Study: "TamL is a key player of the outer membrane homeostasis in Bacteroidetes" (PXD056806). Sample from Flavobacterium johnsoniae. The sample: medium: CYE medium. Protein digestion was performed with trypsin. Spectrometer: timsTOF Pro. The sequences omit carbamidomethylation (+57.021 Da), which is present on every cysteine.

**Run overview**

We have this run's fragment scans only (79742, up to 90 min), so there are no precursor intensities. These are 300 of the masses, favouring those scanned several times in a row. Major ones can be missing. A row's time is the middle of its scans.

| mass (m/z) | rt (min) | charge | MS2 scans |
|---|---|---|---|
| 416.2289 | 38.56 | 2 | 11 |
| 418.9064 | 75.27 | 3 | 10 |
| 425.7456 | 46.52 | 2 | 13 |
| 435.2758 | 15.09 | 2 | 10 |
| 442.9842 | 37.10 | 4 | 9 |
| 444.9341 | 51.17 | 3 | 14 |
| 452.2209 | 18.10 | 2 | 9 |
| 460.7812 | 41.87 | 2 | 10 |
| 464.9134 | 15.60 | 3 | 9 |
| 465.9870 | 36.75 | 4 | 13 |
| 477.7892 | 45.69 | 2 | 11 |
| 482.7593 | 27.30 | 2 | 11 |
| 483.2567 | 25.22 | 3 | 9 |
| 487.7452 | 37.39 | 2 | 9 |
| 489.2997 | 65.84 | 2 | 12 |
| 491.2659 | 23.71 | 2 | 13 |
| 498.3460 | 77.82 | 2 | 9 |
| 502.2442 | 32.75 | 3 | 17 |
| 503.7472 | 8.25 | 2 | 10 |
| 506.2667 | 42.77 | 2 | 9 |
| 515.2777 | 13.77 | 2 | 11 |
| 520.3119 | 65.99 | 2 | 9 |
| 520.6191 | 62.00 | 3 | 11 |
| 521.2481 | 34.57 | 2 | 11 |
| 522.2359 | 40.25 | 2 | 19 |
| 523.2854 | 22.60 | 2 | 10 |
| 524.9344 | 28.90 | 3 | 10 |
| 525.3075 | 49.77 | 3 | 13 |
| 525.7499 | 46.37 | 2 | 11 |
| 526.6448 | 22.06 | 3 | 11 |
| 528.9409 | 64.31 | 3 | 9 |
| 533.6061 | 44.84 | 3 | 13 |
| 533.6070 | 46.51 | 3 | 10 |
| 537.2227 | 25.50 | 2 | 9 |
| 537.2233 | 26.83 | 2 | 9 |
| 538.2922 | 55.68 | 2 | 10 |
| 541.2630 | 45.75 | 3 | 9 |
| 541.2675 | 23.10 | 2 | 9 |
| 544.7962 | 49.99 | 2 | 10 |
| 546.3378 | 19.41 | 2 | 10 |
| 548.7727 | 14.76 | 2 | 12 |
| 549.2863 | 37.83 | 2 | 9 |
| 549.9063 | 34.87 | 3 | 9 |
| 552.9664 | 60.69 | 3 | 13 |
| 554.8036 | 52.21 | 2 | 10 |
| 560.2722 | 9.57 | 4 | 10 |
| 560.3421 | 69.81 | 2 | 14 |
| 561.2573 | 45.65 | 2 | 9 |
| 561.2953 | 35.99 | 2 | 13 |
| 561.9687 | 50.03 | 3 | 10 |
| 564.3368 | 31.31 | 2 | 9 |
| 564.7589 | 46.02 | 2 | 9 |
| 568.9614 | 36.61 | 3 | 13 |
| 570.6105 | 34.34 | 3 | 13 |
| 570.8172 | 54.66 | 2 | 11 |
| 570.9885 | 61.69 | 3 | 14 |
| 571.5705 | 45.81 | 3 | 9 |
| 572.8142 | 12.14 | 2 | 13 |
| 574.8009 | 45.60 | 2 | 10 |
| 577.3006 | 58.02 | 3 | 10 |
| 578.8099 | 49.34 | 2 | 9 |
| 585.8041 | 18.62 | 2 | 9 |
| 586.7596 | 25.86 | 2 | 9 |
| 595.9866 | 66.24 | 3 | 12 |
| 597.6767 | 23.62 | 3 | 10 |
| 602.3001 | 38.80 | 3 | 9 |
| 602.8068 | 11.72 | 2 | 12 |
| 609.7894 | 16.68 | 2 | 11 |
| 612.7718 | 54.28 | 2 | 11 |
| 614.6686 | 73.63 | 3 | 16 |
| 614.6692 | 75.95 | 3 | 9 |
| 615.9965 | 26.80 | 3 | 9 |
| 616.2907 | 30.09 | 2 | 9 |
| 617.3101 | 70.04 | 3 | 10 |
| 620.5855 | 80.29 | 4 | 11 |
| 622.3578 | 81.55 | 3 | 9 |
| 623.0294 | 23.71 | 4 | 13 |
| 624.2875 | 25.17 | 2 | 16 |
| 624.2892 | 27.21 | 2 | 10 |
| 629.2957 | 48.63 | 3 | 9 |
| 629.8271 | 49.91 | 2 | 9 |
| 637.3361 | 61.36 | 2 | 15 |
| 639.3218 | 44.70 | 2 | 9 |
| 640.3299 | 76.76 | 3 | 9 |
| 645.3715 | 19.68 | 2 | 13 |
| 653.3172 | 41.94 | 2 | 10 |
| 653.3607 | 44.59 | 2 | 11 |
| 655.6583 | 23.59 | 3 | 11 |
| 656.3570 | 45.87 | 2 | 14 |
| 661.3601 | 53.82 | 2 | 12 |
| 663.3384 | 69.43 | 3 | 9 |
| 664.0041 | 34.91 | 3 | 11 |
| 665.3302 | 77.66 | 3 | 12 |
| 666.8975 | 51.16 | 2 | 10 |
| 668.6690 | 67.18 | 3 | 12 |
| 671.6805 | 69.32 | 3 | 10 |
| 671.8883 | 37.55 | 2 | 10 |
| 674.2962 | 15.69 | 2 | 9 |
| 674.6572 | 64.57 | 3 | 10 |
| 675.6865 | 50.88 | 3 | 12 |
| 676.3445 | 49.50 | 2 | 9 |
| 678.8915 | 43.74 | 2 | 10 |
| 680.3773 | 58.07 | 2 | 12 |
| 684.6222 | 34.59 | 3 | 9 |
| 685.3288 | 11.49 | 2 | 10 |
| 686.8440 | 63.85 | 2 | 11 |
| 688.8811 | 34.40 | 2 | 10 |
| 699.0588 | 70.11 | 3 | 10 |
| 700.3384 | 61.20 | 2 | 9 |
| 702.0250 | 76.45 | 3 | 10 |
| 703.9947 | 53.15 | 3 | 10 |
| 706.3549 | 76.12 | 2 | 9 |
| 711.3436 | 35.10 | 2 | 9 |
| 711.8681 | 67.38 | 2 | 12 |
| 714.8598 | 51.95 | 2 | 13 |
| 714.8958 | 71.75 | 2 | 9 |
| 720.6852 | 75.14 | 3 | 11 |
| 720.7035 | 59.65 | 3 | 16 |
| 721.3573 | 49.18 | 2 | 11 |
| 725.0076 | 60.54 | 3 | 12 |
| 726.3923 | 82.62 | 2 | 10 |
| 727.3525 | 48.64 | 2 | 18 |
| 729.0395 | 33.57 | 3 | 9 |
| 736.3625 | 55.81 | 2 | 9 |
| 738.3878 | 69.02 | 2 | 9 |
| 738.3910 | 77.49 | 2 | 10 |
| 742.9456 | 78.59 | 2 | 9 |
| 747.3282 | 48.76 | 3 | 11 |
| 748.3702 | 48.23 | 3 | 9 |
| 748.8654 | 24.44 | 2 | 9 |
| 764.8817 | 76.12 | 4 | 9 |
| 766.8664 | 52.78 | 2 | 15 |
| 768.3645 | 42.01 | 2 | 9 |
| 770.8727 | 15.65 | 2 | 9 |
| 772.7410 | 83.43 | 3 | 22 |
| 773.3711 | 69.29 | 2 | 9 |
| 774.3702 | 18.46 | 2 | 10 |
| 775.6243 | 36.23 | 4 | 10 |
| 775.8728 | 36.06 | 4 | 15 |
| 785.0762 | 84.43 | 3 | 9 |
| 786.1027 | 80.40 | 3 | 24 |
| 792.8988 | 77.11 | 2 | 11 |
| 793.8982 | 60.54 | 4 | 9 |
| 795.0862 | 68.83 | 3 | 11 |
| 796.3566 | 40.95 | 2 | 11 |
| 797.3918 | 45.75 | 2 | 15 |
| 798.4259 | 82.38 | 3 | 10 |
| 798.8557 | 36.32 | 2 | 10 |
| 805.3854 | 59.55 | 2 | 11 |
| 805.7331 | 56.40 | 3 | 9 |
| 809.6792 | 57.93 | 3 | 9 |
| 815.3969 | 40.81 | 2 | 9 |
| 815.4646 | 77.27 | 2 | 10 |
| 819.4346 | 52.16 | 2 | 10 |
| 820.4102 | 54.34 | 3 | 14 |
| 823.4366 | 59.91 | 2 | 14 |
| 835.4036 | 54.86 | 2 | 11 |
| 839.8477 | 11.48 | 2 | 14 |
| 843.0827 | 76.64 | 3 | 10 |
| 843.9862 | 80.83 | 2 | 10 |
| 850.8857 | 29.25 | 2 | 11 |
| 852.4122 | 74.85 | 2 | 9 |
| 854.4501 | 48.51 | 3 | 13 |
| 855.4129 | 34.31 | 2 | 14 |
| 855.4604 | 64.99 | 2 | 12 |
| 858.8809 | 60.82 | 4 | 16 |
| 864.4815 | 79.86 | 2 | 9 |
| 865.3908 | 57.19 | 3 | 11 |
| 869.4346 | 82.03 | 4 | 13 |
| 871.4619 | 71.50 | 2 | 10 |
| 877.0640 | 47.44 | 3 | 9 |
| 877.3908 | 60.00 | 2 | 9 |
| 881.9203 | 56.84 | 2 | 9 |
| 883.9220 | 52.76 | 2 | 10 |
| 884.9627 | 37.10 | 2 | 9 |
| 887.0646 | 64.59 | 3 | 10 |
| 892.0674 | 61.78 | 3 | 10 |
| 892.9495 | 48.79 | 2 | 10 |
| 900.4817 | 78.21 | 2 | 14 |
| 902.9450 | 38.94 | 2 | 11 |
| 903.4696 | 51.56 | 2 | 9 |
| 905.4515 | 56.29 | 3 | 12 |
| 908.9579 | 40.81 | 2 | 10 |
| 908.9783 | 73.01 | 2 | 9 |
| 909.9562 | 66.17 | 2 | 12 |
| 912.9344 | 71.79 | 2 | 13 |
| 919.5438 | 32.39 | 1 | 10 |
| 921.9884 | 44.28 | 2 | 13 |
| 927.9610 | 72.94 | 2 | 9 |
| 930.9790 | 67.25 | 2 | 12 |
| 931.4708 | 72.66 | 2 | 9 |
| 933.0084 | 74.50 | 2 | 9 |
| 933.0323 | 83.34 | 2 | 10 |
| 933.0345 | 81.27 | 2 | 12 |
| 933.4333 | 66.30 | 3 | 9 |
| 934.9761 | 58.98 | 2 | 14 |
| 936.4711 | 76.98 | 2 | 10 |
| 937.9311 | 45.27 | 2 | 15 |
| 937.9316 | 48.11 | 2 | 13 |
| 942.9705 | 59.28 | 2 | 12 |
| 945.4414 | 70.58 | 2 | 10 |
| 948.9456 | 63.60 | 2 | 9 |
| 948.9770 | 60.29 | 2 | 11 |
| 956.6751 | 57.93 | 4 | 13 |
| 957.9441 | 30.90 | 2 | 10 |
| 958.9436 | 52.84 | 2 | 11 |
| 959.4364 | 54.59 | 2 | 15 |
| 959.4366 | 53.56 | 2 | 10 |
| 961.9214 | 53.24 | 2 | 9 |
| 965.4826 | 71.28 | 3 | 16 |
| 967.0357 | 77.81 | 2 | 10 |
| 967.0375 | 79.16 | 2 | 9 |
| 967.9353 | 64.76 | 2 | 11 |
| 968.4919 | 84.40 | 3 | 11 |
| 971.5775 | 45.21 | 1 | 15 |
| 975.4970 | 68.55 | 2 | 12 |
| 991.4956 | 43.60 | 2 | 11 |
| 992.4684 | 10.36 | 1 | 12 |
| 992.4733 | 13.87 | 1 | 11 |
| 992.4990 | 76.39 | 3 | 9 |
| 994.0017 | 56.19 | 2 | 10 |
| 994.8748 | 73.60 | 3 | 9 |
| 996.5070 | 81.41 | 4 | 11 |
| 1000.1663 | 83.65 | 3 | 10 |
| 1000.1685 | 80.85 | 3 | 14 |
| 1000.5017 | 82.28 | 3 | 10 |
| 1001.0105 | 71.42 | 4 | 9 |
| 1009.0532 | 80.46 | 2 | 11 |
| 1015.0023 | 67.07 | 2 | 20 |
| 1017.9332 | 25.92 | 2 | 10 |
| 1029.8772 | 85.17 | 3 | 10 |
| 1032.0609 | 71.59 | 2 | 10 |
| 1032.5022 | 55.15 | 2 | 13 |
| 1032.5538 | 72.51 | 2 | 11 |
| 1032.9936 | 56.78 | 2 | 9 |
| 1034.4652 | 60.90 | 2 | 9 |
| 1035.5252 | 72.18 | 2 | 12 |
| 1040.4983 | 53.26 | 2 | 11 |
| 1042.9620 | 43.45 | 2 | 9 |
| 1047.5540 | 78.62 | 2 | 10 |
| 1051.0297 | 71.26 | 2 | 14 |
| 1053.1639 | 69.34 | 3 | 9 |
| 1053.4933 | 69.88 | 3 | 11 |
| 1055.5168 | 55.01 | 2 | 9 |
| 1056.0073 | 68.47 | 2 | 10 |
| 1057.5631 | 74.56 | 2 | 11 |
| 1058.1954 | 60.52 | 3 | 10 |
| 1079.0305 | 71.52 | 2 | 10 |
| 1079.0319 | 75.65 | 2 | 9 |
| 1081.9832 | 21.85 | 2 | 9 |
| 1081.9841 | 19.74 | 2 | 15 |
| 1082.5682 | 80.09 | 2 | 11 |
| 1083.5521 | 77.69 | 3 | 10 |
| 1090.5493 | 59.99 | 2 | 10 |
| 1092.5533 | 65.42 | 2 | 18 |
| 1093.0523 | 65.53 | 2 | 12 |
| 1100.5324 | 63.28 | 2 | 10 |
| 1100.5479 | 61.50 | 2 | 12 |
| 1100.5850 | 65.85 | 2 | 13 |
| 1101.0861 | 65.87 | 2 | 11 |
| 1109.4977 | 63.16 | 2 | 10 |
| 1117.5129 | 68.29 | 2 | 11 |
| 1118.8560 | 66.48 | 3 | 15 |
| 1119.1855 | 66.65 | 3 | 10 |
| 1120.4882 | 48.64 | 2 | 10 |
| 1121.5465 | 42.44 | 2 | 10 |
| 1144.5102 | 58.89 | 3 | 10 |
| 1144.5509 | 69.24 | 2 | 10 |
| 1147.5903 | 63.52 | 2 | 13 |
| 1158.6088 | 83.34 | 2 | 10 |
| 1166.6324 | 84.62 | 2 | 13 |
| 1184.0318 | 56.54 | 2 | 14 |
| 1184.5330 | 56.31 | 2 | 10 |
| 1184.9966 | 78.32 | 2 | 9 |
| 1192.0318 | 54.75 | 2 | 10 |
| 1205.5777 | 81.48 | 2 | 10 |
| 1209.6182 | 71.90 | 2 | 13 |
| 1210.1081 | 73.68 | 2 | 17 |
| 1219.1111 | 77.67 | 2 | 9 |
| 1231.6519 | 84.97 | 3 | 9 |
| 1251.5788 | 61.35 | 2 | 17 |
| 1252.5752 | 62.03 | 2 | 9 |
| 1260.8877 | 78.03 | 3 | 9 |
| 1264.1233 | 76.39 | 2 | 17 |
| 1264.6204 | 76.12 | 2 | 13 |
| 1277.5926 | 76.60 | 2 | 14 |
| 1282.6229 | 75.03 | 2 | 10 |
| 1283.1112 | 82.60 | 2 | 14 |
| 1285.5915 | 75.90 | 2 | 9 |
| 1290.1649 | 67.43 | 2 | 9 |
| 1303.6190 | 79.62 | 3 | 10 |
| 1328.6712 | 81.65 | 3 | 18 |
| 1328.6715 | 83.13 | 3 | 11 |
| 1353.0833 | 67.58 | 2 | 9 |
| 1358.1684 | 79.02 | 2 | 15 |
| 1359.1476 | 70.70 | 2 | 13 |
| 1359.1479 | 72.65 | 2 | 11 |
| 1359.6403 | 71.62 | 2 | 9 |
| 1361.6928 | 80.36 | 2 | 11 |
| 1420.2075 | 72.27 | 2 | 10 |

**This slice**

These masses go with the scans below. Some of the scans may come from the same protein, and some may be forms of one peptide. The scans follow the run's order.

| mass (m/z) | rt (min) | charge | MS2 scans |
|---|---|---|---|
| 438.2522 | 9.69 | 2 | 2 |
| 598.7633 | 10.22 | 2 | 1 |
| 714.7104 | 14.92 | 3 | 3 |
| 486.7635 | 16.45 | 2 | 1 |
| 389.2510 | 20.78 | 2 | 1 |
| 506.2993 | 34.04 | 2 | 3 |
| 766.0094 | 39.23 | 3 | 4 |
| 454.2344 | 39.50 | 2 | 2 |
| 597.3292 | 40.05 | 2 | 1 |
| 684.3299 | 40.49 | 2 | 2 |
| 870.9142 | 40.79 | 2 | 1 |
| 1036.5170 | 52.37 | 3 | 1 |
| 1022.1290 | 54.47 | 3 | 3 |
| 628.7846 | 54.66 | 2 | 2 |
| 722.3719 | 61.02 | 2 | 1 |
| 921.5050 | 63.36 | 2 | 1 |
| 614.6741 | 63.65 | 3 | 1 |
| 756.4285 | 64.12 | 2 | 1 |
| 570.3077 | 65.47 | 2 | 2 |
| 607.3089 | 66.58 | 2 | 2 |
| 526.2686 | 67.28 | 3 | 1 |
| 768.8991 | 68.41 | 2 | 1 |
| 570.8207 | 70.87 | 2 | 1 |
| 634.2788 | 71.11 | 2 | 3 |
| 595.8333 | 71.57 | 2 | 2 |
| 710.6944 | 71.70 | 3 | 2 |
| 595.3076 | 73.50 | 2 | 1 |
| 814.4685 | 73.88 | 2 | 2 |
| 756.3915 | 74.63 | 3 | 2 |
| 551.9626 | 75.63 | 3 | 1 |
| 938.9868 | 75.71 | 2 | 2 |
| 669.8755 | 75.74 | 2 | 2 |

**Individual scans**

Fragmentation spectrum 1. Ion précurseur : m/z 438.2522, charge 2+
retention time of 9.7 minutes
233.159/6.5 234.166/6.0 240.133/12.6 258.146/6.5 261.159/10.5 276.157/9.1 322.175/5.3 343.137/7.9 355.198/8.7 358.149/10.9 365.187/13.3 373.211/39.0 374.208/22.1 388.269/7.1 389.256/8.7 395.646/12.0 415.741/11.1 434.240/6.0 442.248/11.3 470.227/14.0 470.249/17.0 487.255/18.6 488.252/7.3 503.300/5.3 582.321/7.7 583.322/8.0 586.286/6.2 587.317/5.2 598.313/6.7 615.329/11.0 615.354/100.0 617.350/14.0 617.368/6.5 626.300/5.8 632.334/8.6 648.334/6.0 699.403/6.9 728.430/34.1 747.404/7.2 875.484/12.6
Proposed peptide: FIKNPEK
Posterior probability: 50%
Not ruled out: FLKNPEK 50%
Fragment assignments (top candidate): 258.15 [y2-H2O]; 261.16 [b2]; 276.16 [y2]; 355.20 [y3-H2O]; 373.21 [y3]; 389.26 [b3]; 470.23 [y4-NH3]; 487.26 [y4]; 503.30 [b4]; 583.32 [b5-NH3]; 598.31 [y5-NH3]; 615.35 [y5]; 728.43 [y6]

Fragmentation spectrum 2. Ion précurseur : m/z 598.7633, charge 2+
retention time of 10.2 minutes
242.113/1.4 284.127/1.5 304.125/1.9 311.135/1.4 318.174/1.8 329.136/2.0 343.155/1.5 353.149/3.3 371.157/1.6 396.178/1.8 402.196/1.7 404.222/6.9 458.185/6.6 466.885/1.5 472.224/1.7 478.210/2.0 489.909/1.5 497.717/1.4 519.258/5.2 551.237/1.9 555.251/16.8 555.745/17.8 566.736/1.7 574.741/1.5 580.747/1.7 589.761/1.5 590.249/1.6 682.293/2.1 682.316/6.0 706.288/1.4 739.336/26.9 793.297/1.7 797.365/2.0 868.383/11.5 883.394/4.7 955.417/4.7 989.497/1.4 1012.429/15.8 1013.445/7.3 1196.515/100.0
Proposed peptide: SPGSEGYDTAGR
Posterior probability: 99%
Fragment assignments: 242.11 [b3]; 311.14 [b4-H2O]; 371.16 [int. PGSE]; 404.22 [y4]; 458.19 [b5]; 478.21 [y9^2]; 497.72 [y10-H2O^2]; 519.26 [y5]; 555.25 [y11^2]; 589.76 [p-H2O^2]; 590.25 [p-NH3^2]; 682.32 [y6]; 739.34 [y7]; 793.30 [b8]; 868.38 [y8]; 955.42 [y9]; 1012.43 [y10]; 1196.52 [p]

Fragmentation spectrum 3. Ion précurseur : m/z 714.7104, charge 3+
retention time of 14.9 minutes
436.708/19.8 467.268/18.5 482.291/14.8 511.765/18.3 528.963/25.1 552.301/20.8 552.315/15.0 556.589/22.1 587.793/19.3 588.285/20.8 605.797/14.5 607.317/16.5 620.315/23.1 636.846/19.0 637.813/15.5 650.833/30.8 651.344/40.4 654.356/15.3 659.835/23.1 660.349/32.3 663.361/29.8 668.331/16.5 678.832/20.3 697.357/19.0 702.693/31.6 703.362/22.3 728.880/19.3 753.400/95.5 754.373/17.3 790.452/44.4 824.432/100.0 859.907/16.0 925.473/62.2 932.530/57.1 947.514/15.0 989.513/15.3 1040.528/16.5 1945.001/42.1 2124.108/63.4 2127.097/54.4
Proposed peptide: VVVVHQQAANGNTATTTTTTK
Posterior probability: 90%
Fragment assignments: 552.30 [b11^2]; 605.80 [y12^2]; 650.83 [b13-H2O^2]; 651.34 [b13-NH3^2]; 659.84 [b13^2]; 668.33 [y14-NH3^2]; 753.40 [y7]; 790.45 [b7]; 824.43 [y8]; 925.47 [y9]; 932.53 [b9]; 989.51 [b20-H2O^2]

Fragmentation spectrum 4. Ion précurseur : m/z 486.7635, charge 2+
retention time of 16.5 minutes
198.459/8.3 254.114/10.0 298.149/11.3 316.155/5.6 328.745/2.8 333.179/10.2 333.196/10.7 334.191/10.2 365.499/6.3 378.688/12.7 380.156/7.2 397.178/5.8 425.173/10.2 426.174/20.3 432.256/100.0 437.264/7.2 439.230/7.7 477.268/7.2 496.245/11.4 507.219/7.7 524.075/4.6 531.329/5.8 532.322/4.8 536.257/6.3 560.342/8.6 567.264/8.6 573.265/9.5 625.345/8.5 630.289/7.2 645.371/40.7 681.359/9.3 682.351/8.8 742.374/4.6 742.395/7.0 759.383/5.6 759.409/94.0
Proposed peptide: GGVNNVVSAR
Posterior probability: 90%
Fragment assignments: 425.17 [b5-NH3]; 432.26 [y4]; 531.33 [y5]; 645.37 [y6]; 742.37 [y7-NH3]; 759.41 [y7]

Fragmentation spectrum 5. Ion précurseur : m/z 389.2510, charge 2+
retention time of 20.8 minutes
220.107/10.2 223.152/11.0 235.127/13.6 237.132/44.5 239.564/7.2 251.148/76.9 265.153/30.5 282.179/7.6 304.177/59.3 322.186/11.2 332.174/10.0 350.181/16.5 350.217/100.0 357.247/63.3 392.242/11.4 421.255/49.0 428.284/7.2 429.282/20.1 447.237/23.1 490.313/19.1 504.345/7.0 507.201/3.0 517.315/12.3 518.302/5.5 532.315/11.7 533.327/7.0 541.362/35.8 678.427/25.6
Proposed peptide: VHLAPIK
Posterior probability: 99%
Fragment assignments: 223.15 [int. HL-CO]; 237.13 [b2]; 251.15 [int. HL]; 282.18 [int. LAP]; 322.19 [int. HLA]; 350.22 [b3]; 357.25 [y3]; 421.26 [b4]; 428.28 [y4]; 490.31 [a5]; 518.30 [b5]; 541.36 [y5]; 678.43 [y6]

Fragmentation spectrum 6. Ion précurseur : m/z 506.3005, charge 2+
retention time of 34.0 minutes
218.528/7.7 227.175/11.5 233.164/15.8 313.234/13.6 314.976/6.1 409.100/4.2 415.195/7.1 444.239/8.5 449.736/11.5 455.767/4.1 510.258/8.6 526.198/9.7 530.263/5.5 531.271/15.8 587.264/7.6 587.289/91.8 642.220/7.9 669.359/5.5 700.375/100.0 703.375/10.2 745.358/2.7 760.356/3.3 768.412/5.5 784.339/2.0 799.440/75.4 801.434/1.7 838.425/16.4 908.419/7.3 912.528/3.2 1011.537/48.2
Proposed peptide: VIVLGSGPNR
Posterior probability: 99%
Fragment assignments: 530.26 [y5]; 587.29 [y6]; 700.38 [y7]; 799.44 [y8]; 912.53 [y9]

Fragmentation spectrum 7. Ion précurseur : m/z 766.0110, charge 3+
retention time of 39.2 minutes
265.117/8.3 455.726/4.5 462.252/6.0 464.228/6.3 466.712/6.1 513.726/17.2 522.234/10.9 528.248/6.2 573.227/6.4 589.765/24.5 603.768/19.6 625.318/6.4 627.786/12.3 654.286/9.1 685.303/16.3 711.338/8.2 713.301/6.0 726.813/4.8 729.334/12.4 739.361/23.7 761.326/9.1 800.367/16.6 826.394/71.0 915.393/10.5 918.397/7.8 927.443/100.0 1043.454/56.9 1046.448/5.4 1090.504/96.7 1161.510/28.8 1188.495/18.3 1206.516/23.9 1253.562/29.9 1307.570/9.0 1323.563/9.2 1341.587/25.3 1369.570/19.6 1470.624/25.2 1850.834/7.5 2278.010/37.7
Proposed peptide: GYAQHTAADQYYTSNYDLSK
Posterior probability: 99%
Fragment assignments: 265.12 [int. YT]; 462.25 [y4]; 464.23 [y8^2]; 522.23 [b10^2]; 603.77 [b11^2]; 625.32 [y5]; 685.30 [b12^2]; 726.81 [b13-H2O^2]; 729.33 [b7]; 739.36 [y6]; 800.37 [b8]; 826.39 [y7]; 915.39 [b9]; 927.44 [y8]; 1043.45 [b10]; 1090.50 [y9]; 1188.50 [b11-H2O]; 1206.52 [b11]; 1253.56 [y10]; 1341.59 [a12]; 1369.57 [b12]; 1470.62 [b13]

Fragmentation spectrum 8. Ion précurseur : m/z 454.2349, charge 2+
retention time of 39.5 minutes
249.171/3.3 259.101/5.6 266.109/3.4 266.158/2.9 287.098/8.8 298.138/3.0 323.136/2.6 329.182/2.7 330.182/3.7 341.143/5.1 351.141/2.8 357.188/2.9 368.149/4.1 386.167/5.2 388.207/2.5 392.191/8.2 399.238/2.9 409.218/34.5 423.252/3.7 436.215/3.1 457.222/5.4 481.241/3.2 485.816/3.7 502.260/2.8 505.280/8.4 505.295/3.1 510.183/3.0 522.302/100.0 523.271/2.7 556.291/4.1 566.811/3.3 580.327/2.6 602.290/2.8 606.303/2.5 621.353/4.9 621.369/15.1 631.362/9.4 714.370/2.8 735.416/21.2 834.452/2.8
Proposed peptide: GDNVISFR
Posterior probability: 99%
Fragment assignments: 259.10 [a3]; 287.10 [b3]; 386.17 [b4]; 392.19 [y3-NH3]; 409.22 [y3]; 481.24 [b5-H2O]; 505.28 [y4-NH3]; 522.30 [y4]; 621.37 [y5]; 735.42 [y6]

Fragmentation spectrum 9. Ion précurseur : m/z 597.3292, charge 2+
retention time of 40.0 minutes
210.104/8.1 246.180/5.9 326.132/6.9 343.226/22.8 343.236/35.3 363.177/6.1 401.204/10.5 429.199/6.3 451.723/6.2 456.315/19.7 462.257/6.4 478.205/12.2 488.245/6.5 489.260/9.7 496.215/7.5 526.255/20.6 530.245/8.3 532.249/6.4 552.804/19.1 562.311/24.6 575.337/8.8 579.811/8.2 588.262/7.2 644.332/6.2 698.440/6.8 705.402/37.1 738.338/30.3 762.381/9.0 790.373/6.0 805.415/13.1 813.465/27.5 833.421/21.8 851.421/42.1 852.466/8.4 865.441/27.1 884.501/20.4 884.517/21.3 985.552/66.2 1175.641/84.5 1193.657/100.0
Proposed peptide: AHTADLEIPVK
Posterior probability: 99%
Fragment assignments: 246.18 [y2]; 343.24 [y3]; 363.18 [b4-H2O]; 401.20 [int. TADL]; 429.20 [int. ADLE]; 456.32 [y4]; 478.21 [b5-H2O]; 496.22 [b5]; 552.80 [y10-H2O^2]; 698.44 [y6]; 738.34 [b7]; 813.47 [y7]; 851.42 [b8]; 884.50 [y8]; 985.55 [y9]

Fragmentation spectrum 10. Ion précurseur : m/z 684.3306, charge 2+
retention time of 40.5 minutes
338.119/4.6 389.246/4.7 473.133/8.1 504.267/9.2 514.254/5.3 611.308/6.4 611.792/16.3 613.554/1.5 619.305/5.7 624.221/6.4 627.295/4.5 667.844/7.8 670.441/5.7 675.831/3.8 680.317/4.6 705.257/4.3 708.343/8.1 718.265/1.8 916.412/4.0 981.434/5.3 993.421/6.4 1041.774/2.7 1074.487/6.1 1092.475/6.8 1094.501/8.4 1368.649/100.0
Proposed peptide: FKVDEMNDIEK
Posterior probability: 99%
Fragment assignments: 389.25 [y3]; 504.27 [y4]; 619.31 [b5]; 993.42 [y8]; 1074.49 [b9-H2O]; 1092.48 [y9]

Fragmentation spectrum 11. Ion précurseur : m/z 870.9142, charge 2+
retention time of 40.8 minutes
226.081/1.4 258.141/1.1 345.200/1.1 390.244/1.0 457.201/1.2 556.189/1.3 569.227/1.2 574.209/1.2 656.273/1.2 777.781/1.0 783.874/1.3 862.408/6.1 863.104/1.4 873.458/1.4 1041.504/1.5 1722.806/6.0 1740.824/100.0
Proposed peptide: ENSQDVKDVYSSLEK
Posterior probability: 60%
Not ruled out: another sequence or form 40%
Fragment assignments: 226.08 [b2-H2O]; 258.14 [y2-H2O]; 556.19 [b5-H2O]; 574.21 [b5]; 862.41 [p-NH3^2]; 1740.82 [p]

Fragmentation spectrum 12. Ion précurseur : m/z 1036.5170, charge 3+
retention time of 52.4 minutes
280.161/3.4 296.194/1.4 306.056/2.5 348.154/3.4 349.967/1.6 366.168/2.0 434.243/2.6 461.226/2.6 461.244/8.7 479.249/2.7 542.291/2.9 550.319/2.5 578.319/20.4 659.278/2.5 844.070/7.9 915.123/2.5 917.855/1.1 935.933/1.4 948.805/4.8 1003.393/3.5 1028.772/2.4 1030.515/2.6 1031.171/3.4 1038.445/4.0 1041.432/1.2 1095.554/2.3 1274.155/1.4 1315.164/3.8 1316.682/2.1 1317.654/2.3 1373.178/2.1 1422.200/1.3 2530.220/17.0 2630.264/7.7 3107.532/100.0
Proposed peptide: TYTIVPEDEEVTVSKVNEKDDNAVTPSK
Posterior probability: 60%
Not ruled out: another sequence or form 40%
Fragment assignments: 348.15 [b3-H2O]; 366.17 [b3]; 461.24 [b4-H2O]; 479.25 [b4]; 578.32 [b5]; 1030.52 [y19^2]; 1315.16 [y24^2]; 1317.65 [y12]; 1422.20 [y26^2]; 2530.22 [y23]; 3107.53 [p]

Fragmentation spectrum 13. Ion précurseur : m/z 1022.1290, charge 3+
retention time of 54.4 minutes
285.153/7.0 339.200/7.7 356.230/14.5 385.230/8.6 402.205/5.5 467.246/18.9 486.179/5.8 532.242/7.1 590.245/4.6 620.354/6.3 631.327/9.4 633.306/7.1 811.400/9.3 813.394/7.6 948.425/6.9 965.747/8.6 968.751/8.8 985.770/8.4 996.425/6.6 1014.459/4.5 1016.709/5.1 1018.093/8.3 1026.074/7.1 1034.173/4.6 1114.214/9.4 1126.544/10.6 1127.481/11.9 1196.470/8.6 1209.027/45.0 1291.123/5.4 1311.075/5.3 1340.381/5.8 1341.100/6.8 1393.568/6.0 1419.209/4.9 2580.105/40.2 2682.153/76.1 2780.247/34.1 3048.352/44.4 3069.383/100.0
Proposed peptide: IGNVTYYDSTGQSEYNFSKPYSDETAK
Posterior probability: 60%
Not ruled out: another sequence or form 40%
Fragment assignments: 285.15 [b3]; 811.40 [b7]; 996.43 [b9-NH3]; 1127.48 [y20^2]; 1209.03 [y21^2]; 1341.10 [y23^2]; 2580.11 [y22]; 2780.25 [y24]

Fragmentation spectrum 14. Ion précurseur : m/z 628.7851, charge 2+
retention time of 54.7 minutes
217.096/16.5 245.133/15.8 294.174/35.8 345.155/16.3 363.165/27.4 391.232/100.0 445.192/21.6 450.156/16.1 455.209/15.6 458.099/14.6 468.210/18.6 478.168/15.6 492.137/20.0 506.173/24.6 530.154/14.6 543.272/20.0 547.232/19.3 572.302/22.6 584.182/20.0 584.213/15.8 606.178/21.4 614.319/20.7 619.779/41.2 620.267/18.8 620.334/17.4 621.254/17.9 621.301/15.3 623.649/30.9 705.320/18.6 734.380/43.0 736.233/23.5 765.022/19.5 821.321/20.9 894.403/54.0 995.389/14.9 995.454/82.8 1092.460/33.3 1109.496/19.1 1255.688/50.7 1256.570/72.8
Proposed peptide: no peptide assigned

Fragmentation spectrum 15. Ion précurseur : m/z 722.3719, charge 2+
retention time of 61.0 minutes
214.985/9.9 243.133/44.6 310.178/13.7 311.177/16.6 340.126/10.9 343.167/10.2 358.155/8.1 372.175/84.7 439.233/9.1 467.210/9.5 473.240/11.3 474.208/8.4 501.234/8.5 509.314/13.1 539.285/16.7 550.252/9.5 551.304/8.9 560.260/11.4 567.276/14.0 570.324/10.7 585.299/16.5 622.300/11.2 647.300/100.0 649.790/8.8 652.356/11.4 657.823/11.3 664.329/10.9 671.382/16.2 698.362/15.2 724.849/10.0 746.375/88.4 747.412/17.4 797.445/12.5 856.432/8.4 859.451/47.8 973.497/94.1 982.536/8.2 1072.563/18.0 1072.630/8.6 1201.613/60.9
Proposed peptide: LEEVNLVSSYYK
Posterior probability: 99%
Fragment assignments: 243.13 [b2]; 310.18 [y2]; 372.18 [b3]; 473.24 [y3]; 567.28 [b5-H2O]; 585.30 [b5]; 647.30 [y5]; 698.36 [b6]; 746.38 [y6]; 797.45 [b7]; 859.45 [y7]; 973.50 [y8]; 1072.56 [y9]; 1201.61 [y10]

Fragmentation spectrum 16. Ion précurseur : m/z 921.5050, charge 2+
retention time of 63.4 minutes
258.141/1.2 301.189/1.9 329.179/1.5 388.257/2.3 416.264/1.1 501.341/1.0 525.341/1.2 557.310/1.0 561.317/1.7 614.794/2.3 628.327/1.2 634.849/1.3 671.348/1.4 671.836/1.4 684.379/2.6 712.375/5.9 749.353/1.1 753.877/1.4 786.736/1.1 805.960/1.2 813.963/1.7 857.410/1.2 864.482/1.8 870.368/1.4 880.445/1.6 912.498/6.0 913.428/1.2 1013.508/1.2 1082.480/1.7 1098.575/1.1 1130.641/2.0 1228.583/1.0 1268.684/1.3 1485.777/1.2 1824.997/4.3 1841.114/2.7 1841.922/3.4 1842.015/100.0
Proposed peptide: NTIFVHTETANLILQK
Posterior probability: 90%
Fragment assignments: 258.14 [y2-NH3]; 301.19 [a3]; 329.18 [b3]; 388.26 [y3]; 501.34 [y4]; 557.31 [b5-H2O]; 614.79 [b11^2]; 671.35 [b12^2]; 684.38 [a6]; 712.38 [b6]; 813.96 [y14^2]; 864.48 [y15^2]; 912.50 [p-H2O^2]; 1130.64 [y10]; 1228.58 [b11]; 1842.02 [p]

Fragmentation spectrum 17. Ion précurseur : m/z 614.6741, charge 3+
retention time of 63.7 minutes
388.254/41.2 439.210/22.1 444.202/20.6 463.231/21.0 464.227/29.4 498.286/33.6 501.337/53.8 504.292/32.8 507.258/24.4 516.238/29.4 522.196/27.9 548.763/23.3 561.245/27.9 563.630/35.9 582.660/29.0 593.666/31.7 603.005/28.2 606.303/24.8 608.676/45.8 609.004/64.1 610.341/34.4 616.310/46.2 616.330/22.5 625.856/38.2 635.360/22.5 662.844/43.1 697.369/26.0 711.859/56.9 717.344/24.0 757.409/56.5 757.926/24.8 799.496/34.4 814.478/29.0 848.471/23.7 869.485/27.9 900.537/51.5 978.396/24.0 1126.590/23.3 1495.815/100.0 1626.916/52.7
Proposed peptide: NTIFVHTETANLILQK
Posterior probability: 90%
Fragment assignments: 388.25 [y3]; 463.23 [b8-NH3^2]; 501.34 [y4]; 548.76 [b10-H2O^2]; 608.68 [p-H2O^3]; 609.00 [p-NH3^3]; 757.41 [y13^2]; 799.50 [y7]; 848.47 [b15^2]; 900.54 [y8]; 1495.82 [y13-H2O]; 1626.92 [y14]

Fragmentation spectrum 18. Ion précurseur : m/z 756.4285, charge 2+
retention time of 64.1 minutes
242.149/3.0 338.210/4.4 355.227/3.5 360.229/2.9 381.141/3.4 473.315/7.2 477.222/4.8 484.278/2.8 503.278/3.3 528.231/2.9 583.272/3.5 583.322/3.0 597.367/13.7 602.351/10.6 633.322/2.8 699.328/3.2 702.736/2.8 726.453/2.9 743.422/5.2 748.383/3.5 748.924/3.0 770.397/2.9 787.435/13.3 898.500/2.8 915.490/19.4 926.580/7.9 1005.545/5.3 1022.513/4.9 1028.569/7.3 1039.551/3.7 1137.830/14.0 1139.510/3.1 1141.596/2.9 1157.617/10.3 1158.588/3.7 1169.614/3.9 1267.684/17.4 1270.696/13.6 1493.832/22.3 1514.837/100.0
Proposed peptide: QLIELQNAEINVK
Posterior probability: 99%
Fragment assignments: 242.15 [b2]; 338.21 [b3-NH3]; 355.23 [b3]; 360.23 [y3]; 473.32 [y4]; 484.28 [b4]; 597.37 [b5]; 602.35 [y5]; 770.40 [y7-NH3]; 787.44 [y7]; 915.49 [y8]; 1022.51 [b9-NH3]; 1028.57 [y9]; 1039.55 [b9]; 1157.62 [y10]; 1270.70 [y11]

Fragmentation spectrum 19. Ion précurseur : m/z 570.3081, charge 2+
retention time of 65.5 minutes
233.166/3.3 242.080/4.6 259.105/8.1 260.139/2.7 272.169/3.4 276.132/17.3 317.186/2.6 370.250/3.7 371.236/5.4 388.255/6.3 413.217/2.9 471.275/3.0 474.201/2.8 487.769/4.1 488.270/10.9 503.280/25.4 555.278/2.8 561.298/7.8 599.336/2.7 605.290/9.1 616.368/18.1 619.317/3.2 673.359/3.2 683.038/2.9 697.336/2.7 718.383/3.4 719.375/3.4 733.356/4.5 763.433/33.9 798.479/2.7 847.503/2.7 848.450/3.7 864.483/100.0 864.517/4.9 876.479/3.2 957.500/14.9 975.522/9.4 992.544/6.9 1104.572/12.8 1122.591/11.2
Proposed peptide: FQTFIDQLK
Posterior probability: 99%
Fragment assignments: 259.11 [b2-NH3]; 276.13 [b2]; 371.24 [y3-NH3]; 388.26 [y3]; 487.77 [y8-H2O^2]; 488.27 [y8-NH3^2]; 503.28 [y4]; 561.30 [p-H2O^2]; 599.34 [y5-NH3]; 616.37 [y5]; 619.32 [b5-H2O]; 763.43 [y6]; 864.48 [y7]; 975.52 [y8-NH3]; 992.54 [y8]

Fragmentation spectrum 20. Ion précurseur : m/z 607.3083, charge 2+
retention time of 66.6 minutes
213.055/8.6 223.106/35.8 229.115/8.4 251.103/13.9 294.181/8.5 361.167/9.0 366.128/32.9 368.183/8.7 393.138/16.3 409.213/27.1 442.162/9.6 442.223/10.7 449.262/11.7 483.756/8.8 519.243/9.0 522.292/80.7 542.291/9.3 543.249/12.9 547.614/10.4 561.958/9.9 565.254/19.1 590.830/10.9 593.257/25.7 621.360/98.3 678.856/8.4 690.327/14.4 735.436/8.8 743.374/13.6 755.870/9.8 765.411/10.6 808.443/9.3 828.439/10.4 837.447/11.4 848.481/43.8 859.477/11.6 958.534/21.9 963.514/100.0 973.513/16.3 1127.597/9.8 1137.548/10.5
Proposed peptide: SYDNIVIDFK
Posterior probability: 99%
Fragment assignments: 223.11 [a2]; 251.10 [b2]; 294.18 [y2]; 366.13 [b3]; 393.14 [int. YDN]; 409.21 [y3]; 522.29 [y4]; 593.26 [b5]; 621.36 [y5]; 848.48 [y7]; 963.51 [y8]

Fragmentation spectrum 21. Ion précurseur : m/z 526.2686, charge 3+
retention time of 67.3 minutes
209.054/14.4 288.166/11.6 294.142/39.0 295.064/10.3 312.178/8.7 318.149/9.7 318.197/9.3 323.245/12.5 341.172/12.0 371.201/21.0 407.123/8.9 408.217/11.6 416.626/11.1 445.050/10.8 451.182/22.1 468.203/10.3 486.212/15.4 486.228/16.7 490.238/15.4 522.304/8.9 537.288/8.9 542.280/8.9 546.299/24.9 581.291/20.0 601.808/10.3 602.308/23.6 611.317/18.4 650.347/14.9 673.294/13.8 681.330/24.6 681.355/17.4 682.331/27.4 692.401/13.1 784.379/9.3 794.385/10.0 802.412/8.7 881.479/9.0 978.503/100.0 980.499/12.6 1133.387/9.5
Proposed peptide: ENIEIPSIYFSHK
Posterior probability: 90%
Fragment assignments: 341.17 [y5^2]; 371.20 [y3]; 468.20 [b4-H2O]; 486.21 [b4]; 537.29 [y9-H2O^2]; 546.30 [y9^2]; 581.29 [b5-H2O]; 601.81 [y10-H2O^2]; 602.31 [y10-NH3^2]; 681.33 [y5]; 978.50 [y8]

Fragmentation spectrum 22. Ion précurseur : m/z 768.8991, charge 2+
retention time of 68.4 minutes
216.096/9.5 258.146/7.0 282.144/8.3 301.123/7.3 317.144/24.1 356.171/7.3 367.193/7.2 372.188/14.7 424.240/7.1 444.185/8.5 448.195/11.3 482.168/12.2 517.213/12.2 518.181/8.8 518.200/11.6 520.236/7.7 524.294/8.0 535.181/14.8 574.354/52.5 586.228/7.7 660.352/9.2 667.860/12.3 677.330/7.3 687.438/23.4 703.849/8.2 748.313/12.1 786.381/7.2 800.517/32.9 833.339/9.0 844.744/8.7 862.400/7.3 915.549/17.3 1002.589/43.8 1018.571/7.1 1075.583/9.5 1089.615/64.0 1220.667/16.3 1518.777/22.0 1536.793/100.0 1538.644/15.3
Proposed peptide: TTNMSSDIISLNIK
Posterior probability: 99%
Fragment assignments: 216.10 [int. TN]; 317.14 [b3]; 448.20 [b4]; 517.21 [b5-H2O]; 518.20 [b5-NH3]; 574.35 [y5]; 667.86 [y12^2]; 687.44 [y6]; 800.52 [y7]; 833.34 [b8-NH3]; 915.55 [y8]; 1002.59 [y9]; 1089.62 [y10]; 1220.67 [y11]; 1536.79 [p]

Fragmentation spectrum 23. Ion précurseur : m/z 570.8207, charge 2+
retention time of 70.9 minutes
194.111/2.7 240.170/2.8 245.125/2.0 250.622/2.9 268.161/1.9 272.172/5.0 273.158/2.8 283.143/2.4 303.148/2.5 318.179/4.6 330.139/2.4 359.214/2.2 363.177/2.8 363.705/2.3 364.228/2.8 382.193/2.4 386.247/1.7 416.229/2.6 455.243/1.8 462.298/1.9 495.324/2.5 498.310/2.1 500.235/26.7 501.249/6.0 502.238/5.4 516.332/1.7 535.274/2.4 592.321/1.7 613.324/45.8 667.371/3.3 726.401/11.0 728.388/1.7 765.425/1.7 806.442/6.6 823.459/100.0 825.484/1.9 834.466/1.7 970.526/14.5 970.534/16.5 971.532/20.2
Proposed peptide: VAFVKFMNGK
Posterior probability: 70%
Not ruled out: another sequence or form 30%
Fragment assignments: 318.18 [b3]; 806.44 [b7-NH3]; 823.46 [b7]; 970.53 [y8]

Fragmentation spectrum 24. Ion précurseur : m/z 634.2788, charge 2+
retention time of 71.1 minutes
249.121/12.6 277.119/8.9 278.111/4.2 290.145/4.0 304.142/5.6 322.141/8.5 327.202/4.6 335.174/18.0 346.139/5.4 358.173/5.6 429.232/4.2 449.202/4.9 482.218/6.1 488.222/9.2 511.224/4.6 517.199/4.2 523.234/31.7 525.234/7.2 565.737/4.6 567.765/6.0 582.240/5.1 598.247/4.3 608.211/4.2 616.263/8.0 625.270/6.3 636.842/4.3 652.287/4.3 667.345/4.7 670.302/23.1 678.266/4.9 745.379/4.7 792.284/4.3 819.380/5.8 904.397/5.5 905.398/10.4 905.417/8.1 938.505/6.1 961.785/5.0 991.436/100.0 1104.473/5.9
Proposed peptide: FESSFFGMGMK
Posterior probability: 99%
Fragment assignments: 249.12 [a2]; 277.12 [b2]; 322.14 [int. SSF]; 335.17 [y3]; 346.14 [b3-H2O]; 523.23 [y5]; 598.25 [b5]; 625.27 [p-H2O^2]; 670.30 [y6]; 904.40 [y8]; 991.44 [y9]

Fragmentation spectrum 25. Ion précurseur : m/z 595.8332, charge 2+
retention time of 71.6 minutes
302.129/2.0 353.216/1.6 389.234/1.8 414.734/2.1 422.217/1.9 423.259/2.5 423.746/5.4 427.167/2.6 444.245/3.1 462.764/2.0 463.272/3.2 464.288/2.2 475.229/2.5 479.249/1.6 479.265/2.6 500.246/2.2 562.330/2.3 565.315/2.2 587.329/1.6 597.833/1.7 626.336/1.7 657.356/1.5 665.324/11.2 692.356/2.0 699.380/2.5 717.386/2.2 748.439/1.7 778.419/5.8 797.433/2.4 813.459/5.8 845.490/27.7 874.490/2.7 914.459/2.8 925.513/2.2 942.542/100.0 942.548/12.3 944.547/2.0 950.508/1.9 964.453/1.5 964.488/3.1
Proposed peptide: FTPPNGIFGLK
Posterior probability: 90%
Fragment assignments: 414.73 [y8-NH3^2]; 464.29 [y4]; 479.27 [int. PPNGI]; 587.33 [p-NH3^2]; 748.44 [y7]; 845.49 [y8]; 914.46 [b9-NH3]; 925.51 [y9-NH3]; 942.54 [y9]

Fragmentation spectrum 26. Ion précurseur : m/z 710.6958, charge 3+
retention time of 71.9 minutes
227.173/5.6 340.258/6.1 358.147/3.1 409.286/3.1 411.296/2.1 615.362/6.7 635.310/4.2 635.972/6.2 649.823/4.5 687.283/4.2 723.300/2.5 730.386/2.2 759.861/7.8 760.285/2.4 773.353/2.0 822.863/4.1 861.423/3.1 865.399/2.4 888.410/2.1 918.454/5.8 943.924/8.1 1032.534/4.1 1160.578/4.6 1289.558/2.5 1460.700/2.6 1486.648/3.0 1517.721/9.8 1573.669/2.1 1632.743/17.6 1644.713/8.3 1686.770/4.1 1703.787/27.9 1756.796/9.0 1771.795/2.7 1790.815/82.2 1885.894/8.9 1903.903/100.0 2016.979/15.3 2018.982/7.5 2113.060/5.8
Proposed peptide: unknown

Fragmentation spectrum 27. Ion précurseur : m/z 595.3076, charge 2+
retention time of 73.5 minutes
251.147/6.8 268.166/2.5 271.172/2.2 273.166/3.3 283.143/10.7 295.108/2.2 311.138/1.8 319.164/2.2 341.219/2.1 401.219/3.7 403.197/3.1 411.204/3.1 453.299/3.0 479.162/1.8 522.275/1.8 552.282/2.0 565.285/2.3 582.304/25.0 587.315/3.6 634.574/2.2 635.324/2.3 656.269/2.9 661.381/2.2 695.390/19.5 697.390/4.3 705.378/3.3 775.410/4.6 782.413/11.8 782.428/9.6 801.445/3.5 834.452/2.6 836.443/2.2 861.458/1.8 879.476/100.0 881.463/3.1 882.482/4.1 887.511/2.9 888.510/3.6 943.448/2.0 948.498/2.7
Proposed peptide: FYPSLMYLR
Posterior probability: 99%
Fragment assignments: 271.17 [y2-NH3]; 283.14 [a2]; 311.14 [b2]; 565.29 [y4-NH3]; 582.30 [y4]; 695.39 [y5]; 782.43 [y6]; 861.46 [y7-H2O]; 879.48 [y7]

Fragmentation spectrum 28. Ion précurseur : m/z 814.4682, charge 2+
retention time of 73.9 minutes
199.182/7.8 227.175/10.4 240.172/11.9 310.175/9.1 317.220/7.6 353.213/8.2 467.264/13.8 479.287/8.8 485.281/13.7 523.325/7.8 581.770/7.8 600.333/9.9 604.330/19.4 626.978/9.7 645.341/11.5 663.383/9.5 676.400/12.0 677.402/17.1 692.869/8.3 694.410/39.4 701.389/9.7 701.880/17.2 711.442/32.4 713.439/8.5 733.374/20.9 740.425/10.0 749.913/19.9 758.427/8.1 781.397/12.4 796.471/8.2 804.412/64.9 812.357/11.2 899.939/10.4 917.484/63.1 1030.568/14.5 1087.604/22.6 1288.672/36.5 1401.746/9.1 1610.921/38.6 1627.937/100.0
Proposed peptide: LLISNGLIAESEAIGK
Posterior probability: 99%
Fragment assignments: 199.18 [a2]; 227.18 [b2]; 317.22 [y3]; 523.33 [b5-H2O]; 604.33 [y6]; 692.87 [y14-NH3^2]; 694.41 [b7-NH3]; 701.39 [y14^2]; 711.44 [b7]; 733.37 [y7]; 804.41 [y8]; 917.48 [y9]; 1030.57 [y10]; 1087.60 [y11]; 1288.67 [y13]; 1401.75 [y14]; 1627.94 [p]

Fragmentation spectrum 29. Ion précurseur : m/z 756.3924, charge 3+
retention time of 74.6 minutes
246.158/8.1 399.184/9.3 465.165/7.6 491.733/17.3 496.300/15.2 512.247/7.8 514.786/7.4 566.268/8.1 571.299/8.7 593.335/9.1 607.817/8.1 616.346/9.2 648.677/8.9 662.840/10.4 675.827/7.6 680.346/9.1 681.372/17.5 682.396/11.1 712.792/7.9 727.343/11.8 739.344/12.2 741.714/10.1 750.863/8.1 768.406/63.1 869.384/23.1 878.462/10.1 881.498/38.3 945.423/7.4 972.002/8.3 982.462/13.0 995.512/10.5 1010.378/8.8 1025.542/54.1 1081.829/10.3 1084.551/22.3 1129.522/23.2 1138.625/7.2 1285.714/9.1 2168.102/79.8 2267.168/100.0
Proposed peptide: VPEWENNLFIGSLSGQHIAR
Posterior probability: 99%
Fragment assignments: 246.16 [y2]; 496.30 [y4]; 512.25 [b4]; 681.37 [y6]; 768.41 [y7]; 869.38 [b7]; 878.46 [y16^2]; 881.50 [y8]; 982.46 [b8]; 1025.54 [y10]; 1084.55 [y19^2]; 1129.52 [b9]; 1138.63 [y11]; 1285.71 [y12]; 2168.10 [y19]; 2267.17 [p]

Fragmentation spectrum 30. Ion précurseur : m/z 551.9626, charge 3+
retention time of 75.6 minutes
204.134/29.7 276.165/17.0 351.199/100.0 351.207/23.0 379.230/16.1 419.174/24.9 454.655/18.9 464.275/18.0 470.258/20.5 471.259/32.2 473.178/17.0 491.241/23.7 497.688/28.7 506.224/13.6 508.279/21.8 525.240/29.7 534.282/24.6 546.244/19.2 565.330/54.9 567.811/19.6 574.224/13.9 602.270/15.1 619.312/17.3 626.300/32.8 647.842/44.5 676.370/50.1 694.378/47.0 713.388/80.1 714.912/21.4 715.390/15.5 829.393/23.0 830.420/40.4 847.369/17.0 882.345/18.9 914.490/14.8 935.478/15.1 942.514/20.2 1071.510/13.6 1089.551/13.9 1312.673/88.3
Proposed peptide: EVIFKDDLETIFGK
Posterior probability: 90%
Fragment assignments: 204.13 [y2]; 351.20 [y3]; 471.26 [b4-H2O]; 506.22 [int. FKDD]; 565.33 [y5]; 647.84 [y11-H2O^2]; 676.37 [y6-H2O]; 694.38 [y6]; 713.39 [y12^2]; 829.39 [b7-H2O]; 1089.55 [b9]; 1312.67 [y11]

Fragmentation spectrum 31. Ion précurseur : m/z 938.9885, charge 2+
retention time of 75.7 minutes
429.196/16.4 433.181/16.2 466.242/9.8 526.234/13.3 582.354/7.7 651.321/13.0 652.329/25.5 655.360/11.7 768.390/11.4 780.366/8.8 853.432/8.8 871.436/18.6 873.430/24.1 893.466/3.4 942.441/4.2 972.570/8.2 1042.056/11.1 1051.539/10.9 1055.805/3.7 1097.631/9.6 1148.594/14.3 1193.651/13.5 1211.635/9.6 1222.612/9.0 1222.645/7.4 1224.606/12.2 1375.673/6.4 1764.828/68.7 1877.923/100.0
Proposed peptide: IIDAEISELIEGQYQR
Posterior probability: 90%
Fragment assignments: 429.20 [int. IDAE]; 466.24 [y3]; 651.32 [y5]; 655.36 [b6]; 768.39 [y13^2]; 780.37 [y6]; 853.43 [b8-H2O]; 871.44 [b8]; 873.43 [y15-H2O^2]; 1222.61 [y10]

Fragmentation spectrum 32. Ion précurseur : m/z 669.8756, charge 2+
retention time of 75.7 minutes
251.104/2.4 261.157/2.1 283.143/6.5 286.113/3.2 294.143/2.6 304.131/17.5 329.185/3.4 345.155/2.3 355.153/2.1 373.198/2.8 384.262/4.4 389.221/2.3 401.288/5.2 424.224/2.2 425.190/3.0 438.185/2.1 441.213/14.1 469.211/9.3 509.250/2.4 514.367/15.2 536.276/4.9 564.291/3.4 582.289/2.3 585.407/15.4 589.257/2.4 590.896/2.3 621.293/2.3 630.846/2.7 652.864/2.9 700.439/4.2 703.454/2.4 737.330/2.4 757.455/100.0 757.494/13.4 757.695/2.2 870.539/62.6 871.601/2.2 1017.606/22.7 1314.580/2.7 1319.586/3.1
Proposed peptide: ASYFLGDAIIIR
Posterior probability: 99%
Fragment assignments: 251.10 [int. SY]; 261.16 [int. FL]; 294.14 [a3]; 304.13 [b3-H2O]; 384.26 [y3-NH3]; 401.29 [y3]; 424.22 [int. YFL]; 441.21 [a4]; 469.21 [b4]; 514.37 [y4]; 564.29 [b5-H2O]; 582.29 [b5]; 585.41 [y5]; 621.29 [b6-H2O]; 700.44 [y6]; 757.46 [y7]; 870.54 [y8]; 1017.61 [y9]

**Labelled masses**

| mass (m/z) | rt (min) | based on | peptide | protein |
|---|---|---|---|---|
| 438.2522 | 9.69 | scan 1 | FIKNPEK (I or L uncertain) | ftsH |
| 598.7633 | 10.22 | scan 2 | SPGSEGYDTAGR | DUF3570 domain-containing protein (A5FDE8) |
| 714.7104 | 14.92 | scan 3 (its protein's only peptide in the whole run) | VVVVHQQAANGNTATTTTTTK | Hypothetical lipoprotein (A5FMM3) (rests on one peptide) |
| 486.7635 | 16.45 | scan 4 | GGVNNVVSAR | DUF6268 domain-containing protein (A0A1M5FR34) |
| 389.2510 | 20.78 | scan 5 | VHLAPIK | ftsH |
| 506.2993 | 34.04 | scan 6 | VIVLGSGPNR | Carbamoyl-phosphate synthase large subunit (A0A1M7DXS4) |
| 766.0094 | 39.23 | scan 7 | GYAQHTAADQYYTSNYDLSK | DUF3570 domain-containing protein (A5FDE8) |
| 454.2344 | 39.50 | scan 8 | GDNVISFR | Mannose-1-phosphate guanylyltransferase (GDP) (A5FN33) |
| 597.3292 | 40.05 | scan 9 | AHTADLEIPVK | DUF3570 domain-containing protein (A5FDE8) |
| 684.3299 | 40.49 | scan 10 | FKVDEMNDIEK | histidine kinase (A5FHH5) |
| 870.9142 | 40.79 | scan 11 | ENSQDVKDVYSSLEK (uncertain) | Mannose-1-phosphate guanylyltransferase (GDP) (A5FN33), if the peptide is right |
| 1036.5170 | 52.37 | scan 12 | TYTIVPEDEEVTVSKVNEKDDNAVTPSK (uncertain) | Outer membrane lipoprotein-sorting protein (A0A1M5Q2X5), if the peptide is right |
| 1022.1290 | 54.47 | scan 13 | IGNVTYYDSTGQSEYNFSKPYSDETAK (uncertain) | ftsH, if the peptide is right |
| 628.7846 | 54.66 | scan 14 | unassigned | - |
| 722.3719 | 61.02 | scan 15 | LEEVNLVSSYYK | DUF3570 domain-containing protein (A5FDE8) |
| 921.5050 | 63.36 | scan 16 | NTIFVHTETANLILQK | Mannose-1-phosphate guanylyltransferase (GDP) (A5FN33) |
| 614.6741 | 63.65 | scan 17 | NTIFVHTETANLILQK | Mannose-1-phosphate guanylyltransferase (GDP) (A5FN33) |
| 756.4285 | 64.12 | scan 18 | QLIELQNAEINVK | Sensory/regulatory protein RpfC (A5FCZ0) |
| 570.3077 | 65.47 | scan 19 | FQTFIDQLK | DUF3570 domain-containing protein (A5FDE8) |
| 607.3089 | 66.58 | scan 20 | SYDNIVIDFK | Outer membrane lipoprotein-sorting protein (A0A1M5Q2X5) |
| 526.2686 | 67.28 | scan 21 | ENIEIPSIYFSHK | Sulfate adenylyltransferase subunit 2 (A5FJT4) |
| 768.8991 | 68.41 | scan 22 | TTNMSSDIISLNIK | DUF3570 domain-containing protein (A5FDE8) |
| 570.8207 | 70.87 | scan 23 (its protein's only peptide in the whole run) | VAFVKFMNGK (uncertain) | Restriction endonuclease (A0A1M5SWX6), if the peptide is right (rests on one peptide) |
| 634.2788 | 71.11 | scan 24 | FESSFFGMGMK | DUF3570 domain-containing protein (A5FDE8) |
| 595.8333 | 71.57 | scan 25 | FTPPNGIFGLK | DUF3570 domain-containing protein (A5FDE8) |
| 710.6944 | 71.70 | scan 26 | unassigned | - |
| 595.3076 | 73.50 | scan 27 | FYPSLMYLR | DUF3570 domain-containing protein (A5FDE8) |
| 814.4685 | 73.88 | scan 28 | LLISNGLIAESEAIGK | histidine kinase (A5FHH5) |
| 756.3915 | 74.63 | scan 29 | VPEWENNLFIGSLSGQHIAR | Glucose sorbosone dehydrogenase (A5FEP9) |
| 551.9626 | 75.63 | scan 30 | EVIFKDDLETIFGK | ftsH |
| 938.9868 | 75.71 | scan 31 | IIDAEISELIEGQYQR | ftsH |
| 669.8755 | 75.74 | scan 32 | ASYFLGDAIIIR | DUF3570 domain-containing protein (A5FDE8) |

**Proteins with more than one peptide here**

- Scans 1, 5, 30 and 31: 4 peptides of ATP-dependent zinc metalloprotease FtsH (ftsH, A5FGN4). These scans cover residues 210-216, 374-380, 578-593 and 616-629 of its 641 residues. Scan 13 may belong here too.
- Scans 2, 7, 9, 15, 19, 22, 24, 25, 27 and 32: 10 peptides of DUF3570 domain-containing protein (Fjoh_3759, A5FDE8). These scans cover residues 36-47, 119-127, 172-180, 189-200, 264-275, 289-299, 323-364 and 379-392 of its 394 residues.
- Scans 8, 16 and 17: 2 peptides of Mannose-1-phosphate guanylyltransferase (GDP) (Fjoh_0355, A5FN33). These scans cover residues 159-166 and 298-313 of its 335 residues. Scan 11 may belong here too.
- Scans 10 and 28: 2 peptides of histidine kinase (Fjoh_2316, A5FHH5). These scans cover residues 159-169 and 222-237 of its 594 residues.